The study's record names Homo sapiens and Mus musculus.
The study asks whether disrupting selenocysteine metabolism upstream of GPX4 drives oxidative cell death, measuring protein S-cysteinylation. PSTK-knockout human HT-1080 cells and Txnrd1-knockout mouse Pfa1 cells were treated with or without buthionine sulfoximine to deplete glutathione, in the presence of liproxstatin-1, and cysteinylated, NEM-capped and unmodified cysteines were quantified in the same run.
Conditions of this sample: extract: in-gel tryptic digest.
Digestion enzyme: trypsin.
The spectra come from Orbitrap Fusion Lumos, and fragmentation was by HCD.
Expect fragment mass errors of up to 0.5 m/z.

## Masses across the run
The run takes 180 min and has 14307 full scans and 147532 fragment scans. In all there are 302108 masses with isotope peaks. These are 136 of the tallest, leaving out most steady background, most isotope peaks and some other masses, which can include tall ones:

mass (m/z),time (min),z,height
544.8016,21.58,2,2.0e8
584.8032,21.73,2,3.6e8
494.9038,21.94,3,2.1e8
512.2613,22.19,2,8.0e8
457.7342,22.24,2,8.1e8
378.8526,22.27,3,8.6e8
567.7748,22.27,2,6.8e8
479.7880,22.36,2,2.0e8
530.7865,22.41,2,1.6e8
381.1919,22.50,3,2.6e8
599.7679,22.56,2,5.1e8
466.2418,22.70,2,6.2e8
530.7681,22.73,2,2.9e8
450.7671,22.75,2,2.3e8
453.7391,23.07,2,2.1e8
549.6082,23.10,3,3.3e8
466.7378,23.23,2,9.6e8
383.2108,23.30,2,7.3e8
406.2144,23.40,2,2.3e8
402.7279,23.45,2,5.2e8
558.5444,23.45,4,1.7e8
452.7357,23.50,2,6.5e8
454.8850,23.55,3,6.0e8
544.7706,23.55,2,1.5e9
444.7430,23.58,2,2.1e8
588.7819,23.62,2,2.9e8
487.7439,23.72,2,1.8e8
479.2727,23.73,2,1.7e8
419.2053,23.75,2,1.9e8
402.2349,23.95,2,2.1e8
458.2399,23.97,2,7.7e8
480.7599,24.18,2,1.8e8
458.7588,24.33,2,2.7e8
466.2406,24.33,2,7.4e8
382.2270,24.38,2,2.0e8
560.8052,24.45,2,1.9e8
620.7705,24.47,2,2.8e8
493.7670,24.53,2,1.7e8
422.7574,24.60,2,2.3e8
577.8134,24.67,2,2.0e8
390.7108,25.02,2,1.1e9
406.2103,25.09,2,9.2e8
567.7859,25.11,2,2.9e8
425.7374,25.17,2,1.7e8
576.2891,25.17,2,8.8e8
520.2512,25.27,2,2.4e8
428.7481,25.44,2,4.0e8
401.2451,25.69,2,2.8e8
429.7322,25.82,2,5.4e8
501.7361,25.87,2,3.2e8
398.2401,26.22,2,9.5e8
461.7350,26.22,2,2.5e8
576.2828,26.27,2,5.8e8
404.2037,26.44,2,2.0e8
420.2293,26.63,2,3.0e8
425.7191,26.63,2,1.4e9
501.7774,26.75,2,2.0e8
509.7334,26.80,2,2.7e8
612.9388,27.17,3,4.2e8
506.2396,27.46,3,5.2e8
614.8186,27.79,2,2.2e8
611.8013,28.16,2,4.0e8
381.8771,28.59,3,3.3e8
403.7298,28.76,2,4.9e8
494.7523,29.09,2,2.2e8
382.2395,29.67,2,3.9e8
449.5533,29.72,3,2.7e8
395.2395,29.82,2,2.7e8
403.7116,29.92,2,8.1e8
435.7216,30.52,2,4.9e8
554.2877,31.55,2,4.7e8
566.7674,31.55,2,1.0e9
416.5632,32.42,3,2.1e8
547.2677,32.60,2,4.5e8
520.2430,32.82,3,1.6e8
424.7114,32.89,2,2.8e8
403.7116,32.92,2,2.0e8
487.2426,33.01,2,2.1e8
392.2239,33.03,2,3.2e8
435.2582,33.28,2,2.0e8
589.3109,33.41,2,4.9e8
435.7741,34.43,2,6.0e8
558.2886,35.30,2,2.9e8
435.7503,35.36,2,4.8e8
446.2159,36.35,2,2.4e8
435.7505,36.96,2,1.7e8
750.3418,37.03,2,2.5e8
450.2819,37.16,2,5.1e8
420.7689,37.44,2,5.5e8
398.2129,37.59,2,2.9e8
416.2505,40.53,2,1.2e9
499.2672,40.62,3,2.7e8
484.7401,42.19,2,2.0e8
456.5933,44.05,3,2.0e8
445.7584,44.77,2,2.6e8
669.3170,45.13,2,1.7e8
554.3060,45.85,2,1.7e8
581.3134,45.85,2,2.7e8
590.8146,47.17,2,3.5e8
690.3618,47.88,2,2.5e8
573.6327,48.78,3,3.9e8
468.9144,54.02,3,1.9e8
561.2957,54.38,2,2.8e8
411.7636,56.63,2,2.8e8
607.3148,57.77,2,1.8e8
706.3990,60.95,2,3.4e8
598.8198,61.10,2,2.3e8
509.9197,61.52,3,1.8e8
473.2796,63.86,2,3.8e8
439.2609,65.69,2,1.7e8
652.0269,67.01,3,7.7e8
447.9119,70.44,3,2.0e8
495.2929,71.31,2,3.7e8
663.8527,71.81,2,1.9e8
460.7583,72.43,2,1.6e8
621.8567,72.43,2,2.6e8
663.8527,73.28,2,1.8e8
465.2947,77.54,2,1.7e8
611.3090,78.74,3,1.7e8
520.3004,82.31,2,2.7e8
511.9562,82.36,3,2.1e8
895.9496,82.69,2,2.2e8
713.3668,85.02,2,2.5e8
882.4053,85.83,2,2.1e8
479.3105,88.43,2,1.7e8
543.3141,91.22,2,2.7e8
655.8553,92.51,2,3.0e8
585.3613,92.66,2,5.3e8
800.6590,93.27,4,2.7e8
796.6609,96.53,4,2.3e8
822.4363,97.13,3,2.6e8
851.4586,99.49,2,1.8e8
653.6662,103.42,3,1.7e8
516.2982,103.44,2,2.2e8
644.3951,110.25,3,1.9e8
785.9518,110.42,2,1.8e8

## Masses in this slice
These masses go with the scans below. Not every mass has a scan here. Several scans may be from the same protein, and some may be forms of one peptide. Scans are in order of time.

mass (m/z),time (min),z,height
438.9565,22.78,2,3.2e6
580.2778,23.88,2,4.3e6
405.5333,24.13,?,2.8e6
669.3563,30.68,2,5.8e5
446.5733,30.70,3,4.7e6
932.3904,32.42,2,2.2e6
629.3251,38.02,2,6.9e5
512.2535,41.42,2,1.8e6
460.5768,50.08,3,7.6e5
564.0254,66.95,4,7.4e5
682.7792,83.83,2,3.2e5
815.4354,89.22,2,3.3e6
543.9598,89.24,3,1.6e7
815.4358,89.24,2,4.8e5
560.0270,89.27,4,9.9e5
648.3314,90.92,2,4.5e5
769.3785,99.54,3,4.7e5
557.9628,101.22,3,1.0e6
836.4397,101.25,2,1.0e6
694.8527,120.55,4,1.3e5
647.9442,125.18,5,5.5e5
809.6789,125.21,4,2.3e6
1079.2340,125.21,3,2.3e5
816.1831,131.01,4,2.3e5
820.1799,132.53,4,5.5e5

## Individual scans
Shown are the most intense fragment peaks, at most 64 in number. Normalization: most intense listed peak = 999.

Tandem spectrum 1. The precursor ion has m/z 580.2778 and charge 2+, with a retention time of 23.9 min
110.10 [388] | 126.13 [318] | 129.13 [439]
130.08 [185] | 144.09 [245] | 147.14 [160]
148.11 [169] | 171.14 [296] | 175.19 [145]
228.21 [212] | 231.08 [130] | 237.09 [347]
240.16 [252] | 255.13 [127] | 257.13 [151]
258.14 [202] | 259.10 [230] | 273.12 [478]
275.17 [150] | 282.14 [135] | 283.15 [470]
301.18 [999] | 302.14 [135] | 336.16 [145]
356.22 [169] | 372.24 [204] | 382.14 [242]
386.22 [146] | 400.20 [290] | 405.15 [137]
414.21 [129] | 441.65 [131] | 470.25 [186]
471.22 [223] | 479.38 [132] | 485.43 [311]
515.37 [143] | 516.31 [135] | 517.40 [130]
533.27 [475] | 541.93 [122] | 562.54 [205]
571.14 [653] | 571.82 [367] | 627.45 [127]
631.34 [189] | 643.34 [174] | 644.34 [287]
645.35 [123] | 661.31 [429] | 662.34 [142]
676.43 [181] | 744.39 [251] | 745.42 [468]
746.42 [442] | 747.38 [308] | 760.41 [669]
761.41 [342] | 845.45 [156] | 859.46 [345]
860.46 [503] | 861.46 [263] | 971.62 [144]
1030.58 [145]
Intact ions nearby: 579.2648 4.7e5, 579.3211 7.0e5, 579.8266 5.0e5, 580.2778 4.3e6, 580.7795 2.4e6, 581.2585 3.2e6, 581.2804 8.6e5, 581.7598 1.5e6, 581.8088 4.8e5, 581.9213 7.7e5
Peak annotations: y1 +E at 148.11, y3 +EQ at 405.15, y4 +K at 533.27, y5 +Q at 661.31, y6 +V at 760.41, y7 +V at 859.46, b2 +[+42.0106]-EE at 301.18, b3 +V at 400.20, b5 +VQ at 627.45, y2-NH3 at 259.10, y5-H2O at 643.34, y5-NH3 at 644.34, b2-H2O at 283.15, b3-H2O at 382.14, a1 at 144.09, a2 at 273.12, a3 at 372.24, a4 at 471.22, y2-H2O or y4-H2O^2+ at 258.14, p-H2O^2+ at 571.14, y5-NH3 isotope at 645.35, y5 isotope at 662.34, y6 isotope at 761.41
Candidate peptides:
1. [+42.0106]-EEVVQKEQE, more likely than not, 80%
2. something else, less likely, 20%

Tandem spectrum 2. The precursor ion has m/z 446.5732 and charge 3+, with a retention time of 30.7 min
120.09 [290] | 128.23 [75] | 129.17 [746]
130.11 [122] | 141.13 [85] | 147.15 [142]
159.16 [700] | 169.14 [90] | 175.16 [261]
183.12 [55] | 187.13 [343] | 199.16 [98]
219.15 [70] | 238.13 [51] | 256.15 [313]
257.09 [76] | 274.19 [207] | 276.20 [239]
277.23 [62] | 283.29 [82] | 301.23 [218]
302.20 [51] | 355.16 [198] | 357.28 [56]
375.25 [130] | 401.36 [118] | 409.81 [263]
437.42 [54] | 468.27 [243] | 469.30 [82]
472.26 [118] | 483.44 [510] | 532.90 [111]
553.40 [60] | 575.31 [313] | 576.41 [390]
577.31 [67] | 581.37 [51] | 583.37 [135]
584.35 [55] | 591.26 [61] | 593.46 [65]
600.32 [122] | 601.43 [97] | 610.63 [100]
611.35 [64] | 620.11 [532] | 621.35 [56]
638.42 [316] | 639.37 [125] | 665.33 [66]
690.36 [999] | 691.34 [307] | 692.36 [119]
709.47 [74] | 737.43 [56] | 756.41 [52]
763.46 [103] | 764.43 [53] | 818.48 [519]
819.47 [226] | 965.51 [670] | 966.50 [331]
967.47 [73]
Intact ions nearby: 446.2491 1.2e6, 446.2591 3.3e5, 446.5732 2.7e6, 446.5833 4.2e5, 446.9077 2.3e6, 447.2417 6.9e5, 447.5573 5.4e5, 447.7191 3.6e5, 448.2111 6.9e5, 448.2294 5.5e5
Peak annotations: y1 +R at 175.16, y3 +TV at 375.25, y5 +EA at 575.31, y6 +D at 690.36, y7 +K at 818.48, y7^2+ at 409.81, y8 +F at 965.51, y8^2+ at 483.44, y10^2+ +SV at 576.41, y11^2+ +S at 620.11, b2 +VS at 187.13, b7 at 763.46, y3-H2O at 357.28, b2-H2O at 169.14, b4-H2O at 355.16, a2 at 159.16, y2-H2O or b3-H2O at 256.15, y2 or b3 at 274.19, b10^2+ or y9^2+ at 532.90, imm. F at 120.09, y6 isotope at 691.34, b7 isotope at 764.43, y7 isotope at 819.47, y8 isotope at 966.50
Candidate peptides:
1. VSSVFKDEATVR, highly likely, 95%

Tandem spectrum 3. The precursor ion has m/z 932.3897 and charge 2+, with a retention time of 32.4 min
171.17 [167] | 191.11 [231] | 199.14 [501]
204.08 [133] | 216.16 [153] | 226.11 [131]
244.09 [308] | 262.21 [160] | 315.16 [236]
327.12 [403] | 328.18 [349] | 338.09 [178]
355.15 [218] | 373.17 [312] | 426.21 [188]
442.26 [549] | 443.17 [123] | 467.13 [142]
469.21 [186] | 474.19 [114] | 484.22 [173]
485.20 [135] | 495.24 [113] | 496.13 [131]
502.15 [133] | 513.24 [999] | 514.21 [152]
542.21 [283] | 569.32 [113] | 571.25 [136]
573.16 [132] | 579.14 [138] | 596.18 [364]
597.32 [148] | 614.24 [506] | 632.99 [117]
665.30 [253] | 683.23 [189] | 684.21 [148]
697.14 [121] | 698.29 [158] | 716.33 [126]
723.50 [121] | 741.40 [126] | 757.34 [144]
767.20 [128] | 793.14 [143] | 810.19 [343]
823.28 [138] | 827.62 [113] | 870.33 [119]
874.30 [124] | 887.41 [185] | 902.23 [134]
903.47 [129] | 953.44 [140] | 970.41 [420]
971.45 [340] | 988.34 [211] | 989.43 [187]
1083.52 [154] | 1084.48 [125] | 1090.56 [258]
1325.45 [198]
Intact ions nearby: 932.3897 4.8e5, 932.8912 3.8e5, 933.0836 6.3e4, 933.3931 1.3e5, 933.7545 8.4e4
Peak annotations: y2 +GD at 191.11, y3 +A at 262.21, b2 +[+26.0157]-TA at 199.14, b4 +EN at 442.26, b5 +A at 513.24, b6 +T at 614.24, b9 +SGE at 887.41, b10 +T at 988.34, b5-H2O at 495.24, b5-NH3 at 496.13, b8-NH3 at 741.40, b9-NH3 at 870.33, b10-H2O at 970.41, b11-H2O at 1083.52, a2 at 171.17, b4 isotope at 443.17, b5 isotope at 514.21
Candidate peptides:
1. [+26.0157]-TAENATSGETLEENEAGD, highly likely, 90%

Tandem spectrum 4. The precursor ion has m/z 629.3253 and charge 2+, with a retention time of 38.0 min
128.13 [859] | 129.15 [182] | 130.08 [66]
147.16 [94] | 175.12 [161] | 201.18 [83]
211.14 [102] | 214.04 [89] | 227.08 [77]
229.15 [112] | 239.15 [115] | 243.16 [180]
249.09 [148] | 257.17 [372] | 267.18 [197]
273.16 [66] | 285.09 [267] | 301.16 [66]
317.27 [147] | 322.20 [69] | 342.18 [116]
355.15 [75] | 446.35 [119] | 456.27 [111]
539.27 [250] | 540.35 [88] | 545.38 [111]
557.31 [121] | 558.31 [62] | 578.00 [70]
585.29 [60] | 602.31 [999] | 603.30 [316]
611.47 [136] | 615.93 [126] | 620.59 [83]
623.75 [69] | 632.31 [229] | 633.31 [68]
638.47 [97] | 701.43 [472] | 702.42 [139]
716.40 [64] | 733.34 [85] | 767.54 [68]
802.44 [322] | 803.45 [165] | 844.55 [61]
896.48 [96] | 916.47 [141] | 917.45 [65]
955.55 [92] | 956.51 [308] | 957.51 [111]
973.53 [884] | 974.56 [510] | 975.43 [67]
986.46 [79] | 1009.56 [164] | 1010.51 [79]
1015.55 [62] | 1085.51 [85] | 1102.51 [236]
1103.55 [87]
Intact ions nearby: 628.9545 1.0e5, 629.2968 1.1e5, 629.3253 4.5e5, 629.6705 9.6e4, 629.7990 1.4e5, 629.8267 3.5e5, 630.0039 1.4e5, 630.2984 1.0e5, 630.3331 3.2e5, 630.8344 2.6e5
Peak annotations: y1 +R at 175.12, y3 +AA at 317.27, y4 +E at 446.35, y5 +V at 545.38, y6 +G at 602.31, y7 +V at 701.43, y8 +T at 802.44, y9 +N at 916.47, y10 +G at 973.53, y11 +E at 1102.51, b2 +[+42.0106]-LE at 285.09, b3 +G at 342.18, b4 +N at 456.27, b5 +T at 557.31, y2-NH3 at 229.15, y6-NH3 at 585.29, y10-NH3 at 956.51, y11-NH3 at 1085.51, b2-H2O at 267.18, b5-H2O at 539.27, a1 at 128.13, a2 at 257.17, p-H2O^2+ at 620.59, b5-H2O isotope at 540.35, y6 isotope at 603.30, y7 isotope at 702.42, y8 isotope at 803.45, y9 isotope at 917.45, y10-NH3 isotope at 957.51, y10 isotope at 974.56, y11 isotope at 1103.55
Candidate peptides:
1. [+42.0106]-LEGNTVGVEAAR, more likely than not, 80%
2. something else, less likely, 20%

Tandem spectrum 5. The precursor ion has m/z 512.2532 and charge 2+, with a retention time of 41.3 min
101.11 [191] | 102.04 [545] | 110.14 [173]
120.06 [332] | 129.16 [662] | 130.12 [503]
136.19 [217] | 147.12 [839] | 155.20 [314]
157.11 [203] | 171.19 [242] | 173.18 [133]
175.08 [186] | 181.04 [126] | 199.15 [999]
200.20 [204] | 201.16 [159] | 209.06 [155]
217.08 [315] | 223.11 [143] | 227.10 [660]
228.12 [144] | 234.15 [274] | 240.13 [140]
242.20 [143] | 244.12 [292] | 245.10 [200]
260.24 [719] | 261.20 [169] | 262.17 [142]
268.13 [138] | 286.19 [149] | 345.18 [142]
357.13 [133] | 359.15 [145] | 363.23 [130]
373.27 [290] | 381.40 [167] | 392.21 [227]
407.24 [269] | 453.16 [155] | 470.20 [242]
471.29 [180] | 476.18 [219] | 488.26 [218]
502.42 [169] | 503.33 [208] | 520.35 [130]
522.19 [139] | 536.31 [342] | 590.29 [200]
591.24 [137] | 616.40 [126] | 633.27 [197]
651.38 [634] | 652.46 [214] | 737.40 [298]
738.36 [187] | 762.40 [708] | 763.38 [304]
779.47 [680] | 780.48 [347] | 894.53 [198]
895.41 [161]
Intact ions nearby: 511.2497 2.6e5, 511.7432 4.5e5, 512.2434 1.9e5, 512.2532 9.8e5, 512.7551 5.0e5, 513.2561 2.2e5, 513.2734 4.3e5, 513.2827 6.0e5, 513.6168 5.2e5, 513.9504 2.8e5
Peak annotations: y1 +K at 147.12, y2 +L at 260.24, y4 +YI at 536.31, y5 +D at 651.38, y6 +Q at 779.47, y7 +D at 894.53, b2 +[+42.0106]-SD at 245.10, b4 +QD at 488.26, y1-H2O at 129.16, y2-H2O at 242.20, b2-H2O at 227.10, b4-H2O at 470.20, b5-H2O at 633.27, a1 at 102.04, a2 at 217.08, a3 at 345.18, y3 or b3 at 373.27, p-H2O^2+ at 503.33, imm. Y at 136.19, y5 isotope at 652.46, y6 isotope at 780.48
Candidate peptides:
1. [+42.0106]-SDQDYILK, highly likely, 85%
2. something else, less likely, 15%

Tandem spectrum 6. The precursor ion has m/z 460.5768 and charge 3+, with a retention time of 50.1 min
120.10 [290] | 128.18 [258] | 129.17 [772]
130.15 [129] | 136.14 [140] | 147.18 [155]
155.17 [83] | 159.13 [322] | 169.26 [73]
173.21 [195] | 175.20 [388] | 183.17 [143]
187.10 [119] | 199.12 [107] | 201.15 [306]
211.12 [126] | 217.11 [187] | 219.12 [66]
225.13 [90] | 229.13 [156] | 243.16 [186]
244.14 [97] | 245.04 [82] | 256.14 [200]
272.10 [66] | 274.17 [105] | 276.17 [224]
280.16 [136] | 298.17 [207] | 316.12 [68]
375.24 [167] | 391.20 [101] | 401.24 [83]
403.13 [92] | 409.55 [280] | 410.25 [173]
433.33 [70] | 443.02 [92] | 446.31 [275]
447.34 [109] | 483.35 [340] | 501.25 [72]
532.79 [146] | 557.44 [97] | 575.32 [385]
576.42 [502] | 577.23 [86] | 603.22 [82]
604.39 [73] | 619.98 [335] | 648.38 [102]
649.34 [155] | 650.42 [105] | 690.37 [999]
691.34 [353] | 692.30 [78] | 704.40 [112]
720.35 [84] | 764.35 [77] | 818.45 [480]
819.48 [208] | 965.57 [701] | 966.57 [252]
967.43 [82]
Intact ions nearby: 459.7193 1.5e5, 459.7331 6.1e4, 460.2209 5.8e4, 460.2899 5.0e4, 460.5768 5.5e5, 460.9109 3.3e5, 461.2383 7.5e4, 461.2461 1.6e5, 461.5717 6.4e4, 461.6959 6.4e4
Relative to scan 2, the neutral mass is about 42.01 Da heavier. Recurring here: scan 2's y1, y3, y5, y7, y8, y8^2+, y10^2+ and y11^2+. Shifted by that mass: that scan's b2 to 229.13.
Peak annotations: y1 +R at 175.20, y2 +V at 274.17, y3 +T at 375.24, y4 +A at 446.31, y5 +E at 575.32, y7 +KD at 818.45, y8 +F at 965.57, y8^2+ at 483.35, y9^2+ +V at 532.79, y10^2+ +S at 576.42, y11^2+ +S at 619.98, b2 +[+42.0106]-VS at 229.13, b3 +S at 316.12, b11^2+ at 603.22, b2-H2O at 211.12, b3-H2O at 298.17, a2 at 201.15, y6 or b6 at 690.37, imm. F at 120.10, y4 isotope at 447.34, y7 isotope at 819.48, y8 isotope at 966.57
Candidate peptides:
1. [+42.0106]-VSSVFKDEATVR, highly likely, 85%
2. something else, less likely, 15%

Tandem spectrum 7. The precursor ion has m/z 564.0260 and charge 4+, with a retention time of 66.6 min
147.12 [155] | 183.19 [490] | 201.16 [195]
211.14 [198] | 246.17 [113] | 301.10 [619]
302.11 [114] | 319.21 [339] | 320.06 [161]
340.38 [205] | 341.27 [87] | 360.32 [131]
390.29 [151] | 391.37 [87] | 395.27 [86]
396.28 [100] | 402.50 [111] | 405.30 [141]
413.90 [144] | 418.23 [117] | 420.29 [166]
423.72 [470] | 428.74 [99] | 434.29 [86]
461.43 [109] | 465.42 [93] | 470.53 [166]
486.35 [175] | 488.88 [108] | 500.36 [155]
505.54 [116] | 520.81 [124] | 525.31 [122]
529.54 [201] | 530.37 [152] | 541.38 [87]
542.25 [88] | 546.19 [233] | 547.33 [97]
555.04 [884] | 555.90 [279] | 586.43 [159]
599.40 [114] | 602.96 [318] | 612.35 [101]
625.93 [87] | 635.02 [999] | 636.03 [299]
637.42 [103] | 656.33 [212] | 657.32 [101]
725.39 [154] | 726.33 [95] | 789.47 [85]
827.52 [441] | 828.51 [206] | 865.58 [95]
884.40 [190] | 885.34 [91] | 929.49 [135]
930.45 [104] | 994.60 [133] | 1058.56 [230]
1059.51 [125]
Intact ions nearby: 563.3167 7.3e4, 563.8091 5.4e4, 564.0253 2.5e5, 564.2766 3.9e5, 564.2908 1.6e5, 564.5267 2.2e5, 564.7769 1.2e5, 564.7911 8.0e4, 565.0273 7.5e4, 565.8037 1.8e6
Peak annotations: y1 +K at 147.12, y4 +HQL at 525.31, y5 +S at 612.35, y6 +L at 725.39, y8 +GM[+15.9949] at 929.49, y8^2+ at 465.42, y9 +E at 1058.56, y10^2+ +I at 586.43, y11^2+ +P at 635.02, y11^3+ at 423.72, b4 at 395.27, b5 +F at 542.25, b6 +N at 656.33, b7 +C[+125.0477] at 884.40, b6 isotope at 657.32, b7 isotope at 885.34, y9 isotope at 1059.51
Candidate peptides:
1. VAHSFNC[+125.0477]TPIEGM[+15.9949]LSHQLK, almost certain, 99%

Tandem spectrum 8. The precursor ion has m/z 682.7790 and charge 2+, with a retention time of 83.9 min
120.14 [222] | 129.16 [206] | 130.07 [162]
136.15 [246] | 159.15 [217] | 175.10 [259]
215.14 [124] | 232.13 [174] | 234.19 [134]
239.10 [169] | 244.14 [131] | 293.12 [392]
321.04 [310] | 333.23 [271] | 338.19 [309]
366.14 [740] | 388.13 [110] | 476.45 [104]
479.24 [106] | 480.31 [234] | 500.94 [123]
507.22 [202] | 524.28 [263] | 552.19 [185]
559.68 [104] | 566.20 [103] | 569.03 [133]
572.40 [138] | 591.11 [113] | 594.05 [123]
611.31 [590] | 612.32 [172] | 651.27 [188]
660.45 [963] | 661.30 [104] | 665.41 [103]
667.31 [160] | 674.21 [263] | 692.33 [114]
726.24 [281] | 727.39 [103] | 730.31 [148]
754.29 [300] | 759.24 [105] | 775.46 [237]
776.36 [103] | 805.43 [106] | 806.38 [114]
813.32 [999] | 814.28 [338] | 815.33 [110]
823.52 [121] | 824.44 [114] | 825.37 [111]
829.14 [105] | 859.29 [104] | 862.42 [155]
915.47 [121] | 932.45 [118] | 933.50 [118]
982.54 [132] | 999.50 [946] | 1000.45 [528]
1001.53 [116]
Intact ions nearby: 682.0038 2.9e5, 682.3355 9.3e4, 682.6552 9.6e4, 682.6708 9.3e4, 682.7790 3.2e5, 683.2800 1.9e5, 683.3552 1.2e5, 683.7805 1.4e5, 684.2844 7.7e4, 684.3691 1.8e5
Peak annotations: y1 +R at 175.10, y2 +G at 232.13, y3 +T at 333.23, y4 +F at 480.31, y5 +M at 611.31, y6 +D at 726.24, y7 +S at 813.32, y8 +W at 999.50, b2 +C[+125.0477]H at 366.14, b3 +W at 552.19, b5 +SD at 754.29, y2-NH3 at 215.14, a2 at 338.19, a3 at 524.28, imm. F at 120.14, imm. W at 159.15, y5 isotope at 612.32, y6 isotope at 727.39, y7 isotope at 814.28, y8 isotope at 1000.45
Candidate peptides:
1. C[+125.0477]HWSDMFTGR, almost certain, 99%

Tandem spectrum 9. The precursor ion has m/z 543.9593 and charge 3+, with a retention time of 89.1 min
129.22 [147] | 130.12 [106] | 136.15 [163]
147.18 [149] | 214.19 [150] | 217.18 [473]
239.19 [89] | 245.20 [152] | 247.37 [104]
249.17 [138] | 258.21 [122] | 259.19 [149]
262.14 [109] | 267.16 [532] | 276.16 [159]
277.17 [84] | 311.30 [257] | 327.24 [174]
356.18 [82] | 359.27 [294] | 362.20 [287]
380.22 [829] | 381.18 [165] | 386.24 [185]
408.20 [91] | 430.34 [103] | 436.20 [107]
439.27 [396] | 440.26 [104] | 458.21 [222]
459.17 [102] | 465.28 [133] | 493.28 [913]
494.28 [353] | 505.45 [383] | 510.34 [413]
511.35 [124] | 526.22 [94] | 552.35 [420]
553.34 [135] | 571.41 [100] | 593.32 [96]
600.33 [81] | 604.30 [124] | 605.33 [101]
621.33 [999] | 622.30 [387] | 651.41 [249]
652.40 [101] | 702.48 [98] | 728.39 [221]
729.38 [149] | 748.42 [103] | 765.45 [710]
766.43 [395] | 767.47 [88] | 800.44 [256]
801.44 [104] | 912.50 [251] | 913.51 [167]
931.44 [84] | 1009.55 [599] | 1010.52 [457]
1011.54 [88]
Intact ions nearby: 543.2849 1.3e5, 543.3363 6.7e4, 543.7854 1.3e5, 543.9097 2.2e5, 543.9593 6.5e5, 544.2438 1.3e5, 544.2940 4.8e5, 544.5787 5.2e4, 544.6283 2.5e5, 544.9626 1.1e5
Peak annotations: y1 +K at 147.18, y2 +E at 276.16, y3 +Y at 439.27, y4 +L at 552.35, y5 +V at 651.41, y6 +N at 765.45, y7 +F at 912.50, y8 +P at 1009.55, y8^2+ at 505.45, b2 +HE at 267.16, b3 +L at 380.22, b4 +L at 493.28, b4^2+ at 247.37, b5 +Q at 621.33, b5^2+ at 311.30, y2-H2O at 258.21, y2-NH3 at 259.19, y6-NH3 at 748.42, b2-H2O at 249.17, b3-H2O at 362.20, b5-NH3 at 604.30, a2 at 239.19, a4 at 465.28, a5 at 593.32, imm. Y at 136.15, b3 isotope at 381.18, y3 isotope at 440.26, b4 isotope at 494.28, y4 isotope at 553.34, b5 isotope at 622.30, y5 isotope at 652.40, y6 isotope at 766.43, y7 isotope at 913.51, y8 isotope at 1010.52
Candidate peptides:
1. HELLQPFNVLYEK, almost certain, 99%

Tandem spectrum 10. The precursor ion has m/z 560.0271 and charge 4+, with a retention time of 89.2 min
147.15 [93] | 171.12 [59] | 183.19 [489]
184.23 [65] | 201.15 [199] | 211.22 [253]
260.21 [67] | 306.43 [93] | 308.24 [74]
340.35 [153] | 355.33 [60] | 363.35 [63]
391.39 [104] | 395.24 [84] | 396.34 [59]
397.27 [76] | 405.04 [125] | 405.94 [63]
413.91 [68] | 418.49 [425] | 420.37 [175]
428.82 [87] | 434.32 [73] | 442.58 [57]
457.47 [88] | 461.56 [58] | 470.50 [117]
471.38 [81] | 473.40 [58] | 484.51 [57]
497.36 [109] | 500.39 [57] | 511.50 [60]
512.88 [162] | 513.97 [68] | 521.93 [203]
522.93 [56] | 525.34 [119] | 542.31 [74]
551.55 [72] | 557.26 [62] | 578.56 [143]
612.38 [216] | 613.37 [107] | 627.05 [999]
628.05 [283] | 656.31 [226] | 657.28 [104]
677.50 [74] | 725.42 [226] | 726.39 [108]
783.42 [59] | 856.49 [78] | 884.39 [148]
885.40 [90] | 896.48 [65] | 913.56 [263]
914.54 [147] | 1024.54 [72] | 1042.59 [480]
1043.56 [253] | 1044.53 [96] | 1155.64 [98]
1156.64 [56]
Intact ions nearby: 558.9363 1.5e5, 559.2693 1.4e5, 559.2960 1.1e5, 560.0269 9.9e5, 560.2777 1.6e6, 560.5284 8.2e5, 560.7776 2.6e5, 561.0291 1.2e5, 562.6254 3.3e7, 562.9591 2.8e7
Relative to scan 7, the neutral mass is about 16.00 Da lighter. Recurring here: scan 7's b4, b5, b6, b7, y1, y4, y5 and y6. Shifted by that mass, divided by the ion's charge: that scan's y8 to 913.56, y8^2+ to 457.47, y9 to 1042.59, y10^2+ to 578.56, y11^2+ to 627.05.
Peak annotations: y1 +K at 147.15, y2 +L at 260.21, y4 +HQ at 525.34, y5 +S at 612.38, y6 +L at 725.42, y6^2+ at 363.35, y7 +M at 856.49, y7^2+ at 428.82, y8 +G at 913.56, y8^2+ at 457.47, y9 +E at 1042.59, y9^2+ at 521.93, y10 +I at 1155.64, y10^2+ at 578.56, y11^2+ +P at 627.05, y11^3+ at 418.49, y12^2+ +T at 677.50, b2 +VA at 171.12, b3 +H at 308.24, b4 +S at 395.24, b5 +F at 542.31, b6 +N at 656.31, b7 +C[+125.0477] at 884.39, y8-NH3 at 896.48, y9-H2O at 1024.54, y9-H2O^2+ at 512.88, y5 isotope at 613.37, b6 isotope at 657.28, y6 isotope at 726.39, b7 isotope at 885.40, y8 isotope at 914.54, y9 isotope at 1043.56, y10 isotope at 1156.64
Candidate peptides:
1. VAHSFNC[+125.0477]TPIEGMLSHQLK, almost certain, 99%

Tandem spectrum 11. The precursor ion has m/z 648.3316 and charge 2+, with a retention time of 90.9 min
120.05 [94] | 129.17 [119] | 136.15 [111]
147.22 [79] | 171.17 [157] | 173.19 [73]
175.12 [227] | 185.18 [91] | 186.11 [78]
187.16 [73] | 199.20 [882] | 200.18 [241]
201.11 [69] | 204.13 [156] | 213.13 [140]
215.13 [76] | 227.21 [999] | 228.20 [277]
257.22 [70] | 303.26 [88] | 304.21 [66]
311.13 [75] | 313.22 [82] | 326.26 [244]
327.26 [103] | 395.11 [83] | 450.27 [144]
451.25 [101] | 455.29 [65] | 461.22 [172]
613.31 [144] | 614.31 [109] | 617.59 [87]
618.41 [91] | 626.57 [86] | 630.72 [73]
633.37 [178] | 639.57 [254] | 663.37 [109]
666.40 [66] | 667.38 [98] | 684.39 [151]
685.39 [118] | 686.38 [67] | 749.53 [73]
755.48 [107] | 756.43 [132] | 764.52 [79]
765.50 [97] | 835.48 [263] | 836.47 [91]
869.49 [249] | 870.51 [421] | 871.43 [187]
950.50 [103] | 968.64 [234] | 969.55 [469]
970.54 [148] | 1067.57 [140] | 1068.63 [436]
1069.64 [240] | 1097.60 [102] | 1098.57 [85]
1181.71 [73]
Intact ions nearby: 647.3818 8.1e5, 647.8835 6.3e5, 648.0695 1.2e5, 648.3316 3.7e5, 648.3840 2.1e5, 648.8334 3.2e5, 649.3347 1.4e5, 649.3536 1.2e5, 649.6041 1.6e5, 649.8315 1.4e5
Peak annotations: y1 +R at 175.12, y5 at 633.37, y6 +M at 764.52, y7 +A at 835.48, y8 +D at 950.50, y9 +F at 1097.60, b1 +[+42.0106]-R at 199.20, b3 +FD at 461.22, b5 +AM at 663.37, a1 at 171.17, p-H2O^2+ at 639.57, imm. F at 120.05, y7 isotope at 836.47, y9 isotope at 1098.57
Candidate peptides:
1. [+42.0106]-RFDAMPFTLR, more likely than not, 75%
2. something else, less likely, 25%

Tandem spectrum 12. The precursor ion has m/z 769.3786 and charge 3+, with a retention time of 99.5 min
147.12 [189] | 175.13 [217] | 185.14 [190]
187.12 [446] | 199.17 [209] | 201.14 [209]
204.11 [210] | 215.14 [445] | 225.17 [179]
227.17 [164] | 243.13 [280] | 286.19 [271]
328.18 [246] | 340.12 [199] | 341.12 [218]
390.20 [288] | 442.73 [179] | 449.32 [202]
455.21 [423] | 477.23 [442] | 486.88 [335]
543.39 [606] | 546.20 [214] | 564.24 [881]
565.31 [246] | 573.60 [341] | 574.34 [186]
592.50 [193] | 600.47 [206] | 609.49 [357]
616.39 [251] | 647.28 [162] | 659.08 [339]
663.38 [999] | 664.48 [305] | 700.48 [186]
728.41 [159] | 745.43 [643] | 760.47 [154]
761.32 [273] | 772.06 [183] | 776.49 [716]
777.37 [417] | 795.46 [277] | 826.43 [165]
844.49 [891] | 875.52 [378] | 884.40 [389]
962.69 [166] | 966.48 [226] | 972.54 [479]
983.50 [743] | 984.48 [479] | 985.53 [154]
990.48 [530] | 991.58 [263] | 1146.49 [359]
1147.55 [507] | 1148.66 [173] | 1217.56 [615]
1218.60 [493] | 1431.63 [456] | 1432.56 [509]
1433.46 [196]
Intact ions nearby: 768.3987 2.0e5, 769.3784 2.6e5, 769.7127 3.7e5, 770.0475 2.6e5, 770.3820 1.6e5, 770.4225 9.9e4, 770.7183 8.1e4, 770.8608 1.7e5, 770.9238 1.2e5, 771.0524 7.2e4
Peak annotations: y1 +K at 147.12, y2 +G at 204.11, y5 +SGE at 477.23, y6 +S at 564.24, y7 +V at 663.38, y9 +VL at 875.52, y10 +D at 990.48, b2 +[+42.0106]-AE at 243.13, b7 at 884.40, b7^2+ at 442.73, b8 +V at 983.50, b9 +Y at 1146.49, b10 +A at 1217.56, b10^2+ at 609.49, b11^2+ +V at 659.08, b12 +D at 1431.63, y6-H2O at 546.20, b2-H2O at 225.17, b8-NH3 at 966.48, b10-H2O^2+ at 600.47, a2 at 215.14, y4 or b3 at 390.20, y8 or y15^2+ at 776.49, y6 isotope at 565.31, y7 isotope at 664.48, b8 isotope at 984.48, y10 isotope at 991.58, b10 isotope at 1218.60, b12 isotope at 1432.56
Candidate peptides:
1. [+42.0106]-AEFEVHEVYAVDVLVSSGEGK, less likely, 25%
2. something else, more likely than not, 75%

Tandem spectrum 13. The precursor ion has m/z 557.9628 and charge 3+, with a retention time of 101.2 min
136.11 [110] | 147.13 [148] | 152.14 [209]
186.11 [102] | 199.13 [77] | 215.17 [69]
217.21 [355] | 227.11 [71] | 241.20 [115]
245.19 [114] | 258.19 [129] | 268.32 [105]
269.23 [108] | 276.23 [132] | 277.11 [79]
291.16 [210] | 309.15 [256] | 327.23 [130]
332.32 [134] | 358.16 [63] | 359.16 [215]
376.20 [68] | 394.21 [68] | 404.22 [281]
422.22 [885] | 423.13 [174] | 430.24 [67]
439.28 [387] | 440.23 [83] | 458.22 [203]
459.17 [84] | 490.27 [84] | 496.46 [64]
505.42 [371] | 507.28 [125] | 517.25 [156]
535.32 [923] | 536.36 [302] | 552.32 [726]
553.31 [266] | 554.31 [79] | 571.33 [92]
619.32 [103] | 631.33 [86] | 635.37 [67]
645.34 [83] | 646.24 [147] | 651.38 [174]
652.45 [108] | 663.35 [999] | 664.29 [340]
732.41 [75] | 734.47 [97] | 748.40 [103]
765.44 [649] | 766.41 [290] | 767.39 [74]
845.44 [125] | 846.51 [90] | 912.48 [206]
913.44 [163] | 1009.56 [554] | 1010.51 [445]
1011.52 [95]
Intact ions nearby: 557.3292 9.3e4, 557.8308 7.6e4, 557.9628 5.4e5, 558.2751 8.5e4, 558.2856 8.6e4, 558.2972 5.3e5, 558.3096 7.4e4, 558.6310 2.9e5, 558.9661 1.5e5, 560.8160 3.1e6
Compared with scan 9, the neutral mass is about 42.01 Da heavier. The peaks in common include that scan's y2, y3, y4, y5, y6, y7, y8 and y8^2+. Moved by the same mass, divided by the ion's charge: scan 9's b2 to 309.15, b3 to 422.22, b4 to 535.32, b4^2+ to 268.32, b5 to 663.35.
Peak annotations: y1 +K at 147.13, y2 +E at 276.23, y3 +Y at 439.28, y4 +L at 552.32, y5 +V at 651.38, y6 +N at 765.44, y7 +F at 912.48, y8 +P at 1009.56, y8^2+ at 505.42, b2 +[+42.0106]-HE at 309.15, b3 +L at 422.22, b4 +L at 535.32, b4^2+ at 268.32, b5 +Q at 663.35, b5^2+ at 332.32, y2-H2O at 258.19, y6-NH3 at 748.40, y8-H2O^2+ at 496.46, b2-H2O at 291.16, b3-H2O at 404.22, b4-H2O at 517.25, b5-H2O at 645.34, a1 at 152.14, a3 at 394.21, a4 at 507.28, a5 at 635.37, a6 at 732.41, imm. Y at 136.11, b3 isotope at 423.13, y3 isotope at 440.23, b4 isotope at 536.36, y4 isotope at 553.31, b5 isotope at 664.29, y6 isotope at 766.41, y8 isotope at 1010.51
Candidate peptides:
1. [+42.0106]-HELLQPFNVLYEK, highly likely, 85%
2. something else, less likely, 15%

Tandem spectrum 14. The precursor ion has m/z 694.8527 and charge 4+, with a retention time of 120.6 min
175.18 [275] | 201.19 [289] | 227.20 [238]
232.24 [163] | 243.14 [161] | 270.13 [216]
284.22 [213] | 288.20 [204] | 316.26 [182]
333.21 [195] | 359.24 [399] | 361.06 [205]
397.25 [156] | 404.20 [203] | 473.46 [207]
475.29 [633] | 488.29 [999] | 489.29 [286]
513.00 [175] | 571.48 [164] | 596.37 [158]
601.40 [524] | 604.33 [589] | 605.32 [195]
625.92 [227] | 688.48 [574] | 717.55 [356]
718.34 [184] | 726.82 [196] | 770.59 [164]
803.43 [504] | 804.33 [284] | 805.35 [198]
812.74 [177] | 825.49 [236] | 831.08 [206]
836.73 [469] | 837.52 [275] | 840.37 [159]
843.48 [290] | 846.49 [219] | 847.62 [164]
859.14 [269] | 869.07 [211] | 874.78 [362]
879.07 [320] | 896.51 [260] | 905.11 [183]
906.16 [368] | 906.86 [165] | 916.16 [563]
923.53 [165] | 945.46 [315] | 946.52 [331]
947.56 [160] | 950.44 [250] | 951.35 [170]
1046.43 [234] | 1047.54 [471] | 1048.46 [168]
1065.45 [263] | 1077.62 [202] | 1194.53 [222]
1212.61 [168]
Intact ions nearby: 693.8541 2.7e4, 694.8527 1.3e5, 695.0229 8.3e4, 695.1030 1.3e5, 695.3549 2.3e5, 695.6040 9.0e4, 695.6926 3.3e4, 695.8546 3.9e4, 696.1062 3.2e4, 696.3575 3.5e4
Peak annotations: y1 +R at 175.18, y2 +L at 288.20, y3 +A at 359.24, y4 +E at 488.29, y5 +L at 601.40, y6 +S at 688.48, y7 +D at 803.43, y8 +F at 950.44, y9 +D at 1065.45, y10 +E at 1194.53, y16^2+ at 946.52, y22^3+ at 836.73, y23^3+ +N at 874.78, b2 +[+42.0106]-LN at 270.13, b11 at 1212.61, y9-H2O at 1047.54, b16-H2O^2+ at 905.11, y4 isotope at 489.29, y7 isotope at 804.33, y8 isotope at 951.35
Candidate peptides:
1. [+42.0106]-LNTAEDAKDVIKEIEDFDSLEALR, highly likely, 85%
2. something else, less likely, 15%

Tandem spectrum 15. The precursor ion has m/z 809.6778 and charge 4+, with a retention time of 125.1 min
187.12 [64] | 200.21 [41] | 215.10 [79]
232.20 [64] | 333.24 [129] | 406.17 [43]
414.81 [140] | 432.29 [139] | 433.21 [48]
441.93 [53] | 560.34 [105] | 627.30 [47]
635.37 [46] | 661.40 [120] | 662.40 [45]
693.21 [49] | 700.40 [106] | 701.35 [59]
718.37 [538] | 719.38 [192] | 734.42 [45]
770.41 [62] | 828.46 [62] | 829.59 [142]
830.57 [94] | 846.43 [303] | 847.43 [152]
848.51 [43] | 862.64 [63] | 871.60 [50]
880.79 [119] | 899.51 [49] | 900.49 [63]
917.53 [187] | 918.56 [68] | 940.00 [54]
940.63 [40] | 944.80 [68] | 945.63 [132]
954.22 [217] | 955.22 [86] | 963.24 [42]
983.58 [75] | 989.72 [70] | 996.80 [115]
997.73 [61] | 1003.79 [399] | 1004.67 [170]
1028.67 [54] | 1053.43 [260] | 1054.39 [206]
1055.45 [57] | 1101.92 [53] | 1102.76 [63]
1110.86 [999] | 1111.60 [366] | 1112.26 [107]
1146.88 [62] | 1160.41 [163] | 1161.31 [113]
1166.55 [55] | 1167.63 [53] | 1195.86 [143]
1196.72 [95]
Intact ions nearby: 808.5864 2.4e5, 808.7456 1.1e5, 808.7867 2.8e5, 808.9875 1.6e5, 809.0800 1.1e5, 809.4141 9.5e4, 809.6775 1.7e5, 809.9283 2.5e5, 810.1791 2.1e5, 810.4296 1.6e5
Peak annotations: y2 +GR at 232.20, y3 +T at 333.24, y4 +V at 432.29, y5 +Q at 560.34, y6 +T at 661.40, y7 +G at 718.37, y8 +Q at 846.43, y9 +A at 917.53, b6 at 635.37, b7 +V at 734.42, b11 at 1166.55, b17^2+ at 880.79, b18^2+ +F at 954.22, b19^2+ +V at 1003.79, b21^2+ +VD at 1110.86, b22^2+ +V at 1160.41, b23^2+ +A at 1195.86, y2-NH3 at 215.10, y7-H2O at 700.40, y8-H2O at 828.46, y9-H2O at 899.51, y9-NH3 at 900.49, b17-H2O^2+ at 871.60, b20^2+ or b10 at 1053.43, y4 isotope at 433.21, y6 isotope at 662.40, y7 isotope at 719.38, y8 isotope at 847.43, y9 isotope at 918.56
Candidate peptides:
1. IDLGVHVDGFIANVAHTFVVDVAQGTQVTGR, almost certain, 99%

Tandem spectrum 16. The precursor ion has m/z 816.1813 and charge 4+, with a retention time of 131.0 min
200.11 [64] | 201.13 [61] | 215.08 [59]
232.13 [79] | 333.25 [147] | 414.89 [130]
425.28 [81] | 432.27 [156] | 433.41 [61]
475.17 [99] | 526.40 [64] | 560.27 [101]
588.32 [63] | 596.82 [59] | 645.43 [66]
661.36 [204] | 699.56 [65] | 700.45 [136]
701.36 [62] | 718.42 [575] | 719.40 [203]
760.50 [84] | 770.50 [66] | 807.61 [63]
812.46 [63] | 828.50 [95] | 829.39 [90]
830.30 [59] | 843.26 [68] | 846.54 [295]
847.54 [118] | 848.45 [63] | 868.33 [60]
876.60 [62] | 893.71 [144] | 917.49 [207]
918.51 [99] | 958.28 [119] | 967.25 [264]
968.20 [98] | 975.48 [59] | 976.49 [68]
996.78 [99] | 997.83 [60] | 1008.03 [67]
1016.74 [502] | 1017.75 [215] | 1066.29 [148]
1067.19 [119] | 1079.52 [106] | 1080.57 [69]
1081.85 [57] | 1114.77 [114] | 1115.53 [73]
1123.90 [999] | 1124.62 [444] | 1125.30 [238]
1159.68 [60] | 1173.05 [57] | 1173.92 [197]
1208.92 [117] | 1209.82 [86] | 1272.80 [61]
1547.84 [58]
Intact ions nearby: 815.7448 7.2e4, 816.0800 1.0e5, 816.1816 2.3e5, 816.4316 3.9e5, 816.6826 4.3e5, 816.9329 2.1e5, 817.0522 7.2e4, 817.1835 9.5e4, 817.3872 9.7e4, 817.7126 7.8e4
Against scan 15, this peptide measures about 26.01 Da heavier. The peaks in common include that scan's y2, y3, y4, y5, y7, y8 and y9. Moved by the same mass, divided by the ion's charge: scan 15's b7 to 760.50, b18^2+ to 967.25, b19^2+ to 1016.74, b21^2+ to 1123.90, b22^2+ to 1173.05.
Peak annotations: y2 +GR at 232.13, y3 +T at 333.25, y4 +V at 432.27, y5 +Q at 560.27, y7 +GT at 718.42, y8 +Q at 846.54, y9 +A at 917.49, b4 at 425.28, b7 +VHV at 760.50, b10 +DGF at 1079.52, b11^2+ +I at 596.82, b15 at 1547.84, b18^2+ +HTF at 967.25, b19^2+ +V at 1016.74, b20^2+ +V at 1066.29, b21^2+ +D at 1123.90, b22^2+ +V at 1173.05, b23^2+ +A at 1208.92, b24^2+ +Q at 1272.80, y2-NH3 at 215.08, y7-H2O at 700.45, y8-H2O at 828.50, b18-H2O^2+ at 958.28, b21-H2O^2+ at 1114.77, y6 or b6 at 661.36, y17^2+ or b17^2+ at 893.71, y4 isotope at 433.41, y7 isotope at 719.40, y8 isotope at 847.54, y9 isotope at 918.51, b10 isotope at 1080.57
Candidate peptides:
1. [+26.0157]-IDLGVHVDGFIANVAHTFVVDVAQGTQVTGR, about even, 50%
2. something else, about even, 50%

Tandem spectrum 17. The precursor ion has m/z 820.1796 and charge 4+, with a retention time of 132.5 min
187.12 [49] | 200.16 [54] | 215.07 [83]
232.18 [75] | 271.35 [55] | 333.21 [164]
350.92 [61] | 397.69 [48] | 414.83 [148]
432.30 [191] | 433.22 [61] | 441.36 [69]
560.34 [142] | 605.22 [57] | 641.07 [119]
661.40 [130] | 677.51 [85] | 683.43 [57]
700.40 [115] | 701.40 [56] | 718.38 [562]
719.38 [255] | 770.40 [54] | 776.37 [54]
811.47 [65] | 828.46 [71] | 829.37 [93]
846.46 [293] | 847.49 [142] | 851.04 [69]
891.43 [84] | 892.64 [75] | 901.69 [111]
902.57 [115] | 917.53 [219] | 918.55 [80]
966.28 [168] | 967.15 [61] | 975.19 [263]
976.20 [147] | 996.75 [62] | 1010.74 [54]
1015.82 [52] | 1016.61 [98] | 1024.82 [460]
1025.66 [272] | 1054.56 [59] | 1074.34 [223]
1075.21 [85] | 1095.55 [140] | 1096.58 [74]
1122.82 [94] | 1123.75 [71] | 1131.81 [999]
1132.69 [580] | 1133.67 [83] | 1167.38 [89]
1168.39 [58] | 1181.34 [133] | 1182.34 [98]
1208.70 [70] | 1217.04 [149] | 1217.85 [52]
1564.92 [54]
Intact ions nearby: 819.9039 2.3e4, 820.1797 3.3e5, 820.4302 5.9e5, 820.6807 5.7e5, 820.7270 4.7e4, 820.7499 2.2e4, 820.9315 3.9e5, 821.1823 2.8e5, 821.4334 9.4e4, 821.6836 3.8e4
Relative to scan 15, this peptide measures about 42.01 Da heavier. Shared peaks include scan 15's y2, y3, y4, y5, y6, y7, y8 and y9. Moved by the same mass, divided by the ion's charge: that scan's b7 to 776.37, b11 to 1208.70, b17^2+ to 901.69, b18^2+ to 975.19, b19^2+ to 1024.82.
Peak annotations: y2 +GR at 232.18, y3 +T at 333.21, y4 +V at 432.30, y5 +Q at 560.34, y6 +T at 661.40, y7 +G at 718.38, y8 +Q at 846.46, y9 +A at 917.53, y10 +V at 1016.61, b4 at 441.36, b7 +VHV at 776.37, b8 +D at 891.43, b10 +GF at 1095.55, b11 +I at 1208.70, b16^2+ at 851.04, b17^2+ +T at 901.69, b18^2+ +F at 975.19, b19^2+ +V at 1024.82, b20^2+ +V at 1074.34, b21^2+ +D at 1131.81, b22^2+ +V at 1181.34, b23^2+ +A at 1217.04, y2-NH3 at 215.07, y7-H2O at 700.40, y8-H2O at 828.46, b21-H2O^2+ at 1122.82, b6 or b19-H2O^3+ at 677.51, y4 isotope at 433.22, y7 isotope at 719.38, y8 isotope at 847.49, y9 isotope at 918.55, b10 isotope at 1096.58
Candidate peptides:
1. [+42.0106]-IDLGVHVDGFIANVAHTFVVDVAQGTQVTGR, about even, 55%
2. something else, about even, 45%

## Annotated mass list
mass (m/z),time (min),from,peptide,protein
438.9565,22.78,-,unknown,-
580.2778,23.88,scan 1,[+42.0106]-EEVVQKEQE (uncertain),"EIF4H, if the peptide is right"
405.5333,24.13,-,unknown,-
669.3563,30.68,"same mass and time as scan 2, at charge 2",VSSVFKDEATVR,RANGAP1
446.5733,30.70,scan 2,VSSVFKDEATVR,RANGAP1
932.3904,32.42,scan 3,[+26.0157]-TAENATSGETLEENEAGD,PA2G4
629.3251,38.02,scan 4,[+42.0106]-LEGNTVGVEAAR (uncertain),"RANGAP1, if the peptide is right"
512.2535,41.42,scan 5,[+42.0106]-SDQDYILK,PA2G4
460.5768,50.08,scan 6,[+42.0106]-VSSVFKDEATVR,RANGAP1
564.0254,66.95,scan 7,VAHSFNC[+125.0477]TPIEGM[+15.9949]LSHQLK,PA2G4
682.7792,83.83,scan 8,C[+125.0477]HWSDMFTGR,RANGAP1
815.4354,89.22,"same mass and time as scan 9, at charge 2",HELLQPFNVLYEK,PA2G4
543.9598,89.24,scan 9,HELLQPFNVLYEK,PA2G4
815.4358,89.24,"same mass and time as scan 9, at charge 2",HELLQPFNVLYEK,PA2G4
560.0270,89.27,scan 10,VAHSFNC[+125.0477]TPIEGMLSHQLK,PA2G4
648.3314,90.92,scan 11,[+42.0106]-RFDAMPFTLR (uncertain),"PA2G4, if the peptide is right"
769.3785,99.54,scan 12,[+42.0106]-AEFEVHEVYAVDVLVSSGEGK (only a guess),"PA2G4, if the peptide is right"
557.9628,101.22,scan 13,[+42.0106]-HELLQPFNVLYEK,PA2G4
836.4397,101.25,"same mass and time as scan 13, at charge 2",[+42.0106]-HELLQPFNVLYEK,PA2G4
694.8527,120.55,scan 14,[+42.0106]-LNTAEDAKDVIKEIEDFDSLEALR,RANGAP1
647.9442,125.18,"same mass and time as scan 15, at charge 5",IDLGVHVDGFIANVAHTFVVDVAQGTQVTGR,PA2G4
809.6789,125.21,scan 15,IDLGVHVDGFIANVAHTFVVDVAQGTQVTGR,PA2G4
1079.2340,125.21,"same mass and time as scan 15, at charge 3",IDLGVHVDGFIANVAHTFVVDVAQGTQVTGR,PA2G4
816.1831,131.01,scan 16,[+26.0157]-IDLGVHVDGFIANVAHTFVVDVAQGTQVTGR (uncertain),"PA2G4, if the peptide is right"
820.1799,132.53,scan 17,[+42.0106]-IDLGVHVDGFIANVAHTFVVDVAQGTQVTGR (uncertain),"PA2G4, if the peptide is right"

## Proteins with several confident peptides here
- Scans 2, 6, 8 and 14: 3 peptides of Ran GTPase-activating protein 1 (RANGAP1, P46060, Homo sapiens). These scans cover residues 32-55, 82-91 and 476-487 of its 587 residues. Scan 4 may belong here too.
- Scans 3, 5, 7, 9, 10, 13 and 15: 5 peptides of Proliferation-associated protein 2G4 (PA2G4, Q9UQ80, Homo sapiens). These scans cover residues 94-101, 108-138, 173-191, 299-311 and 377-394 of its 394 residues. Scans 11, 12, 16 and 17 may belong here too.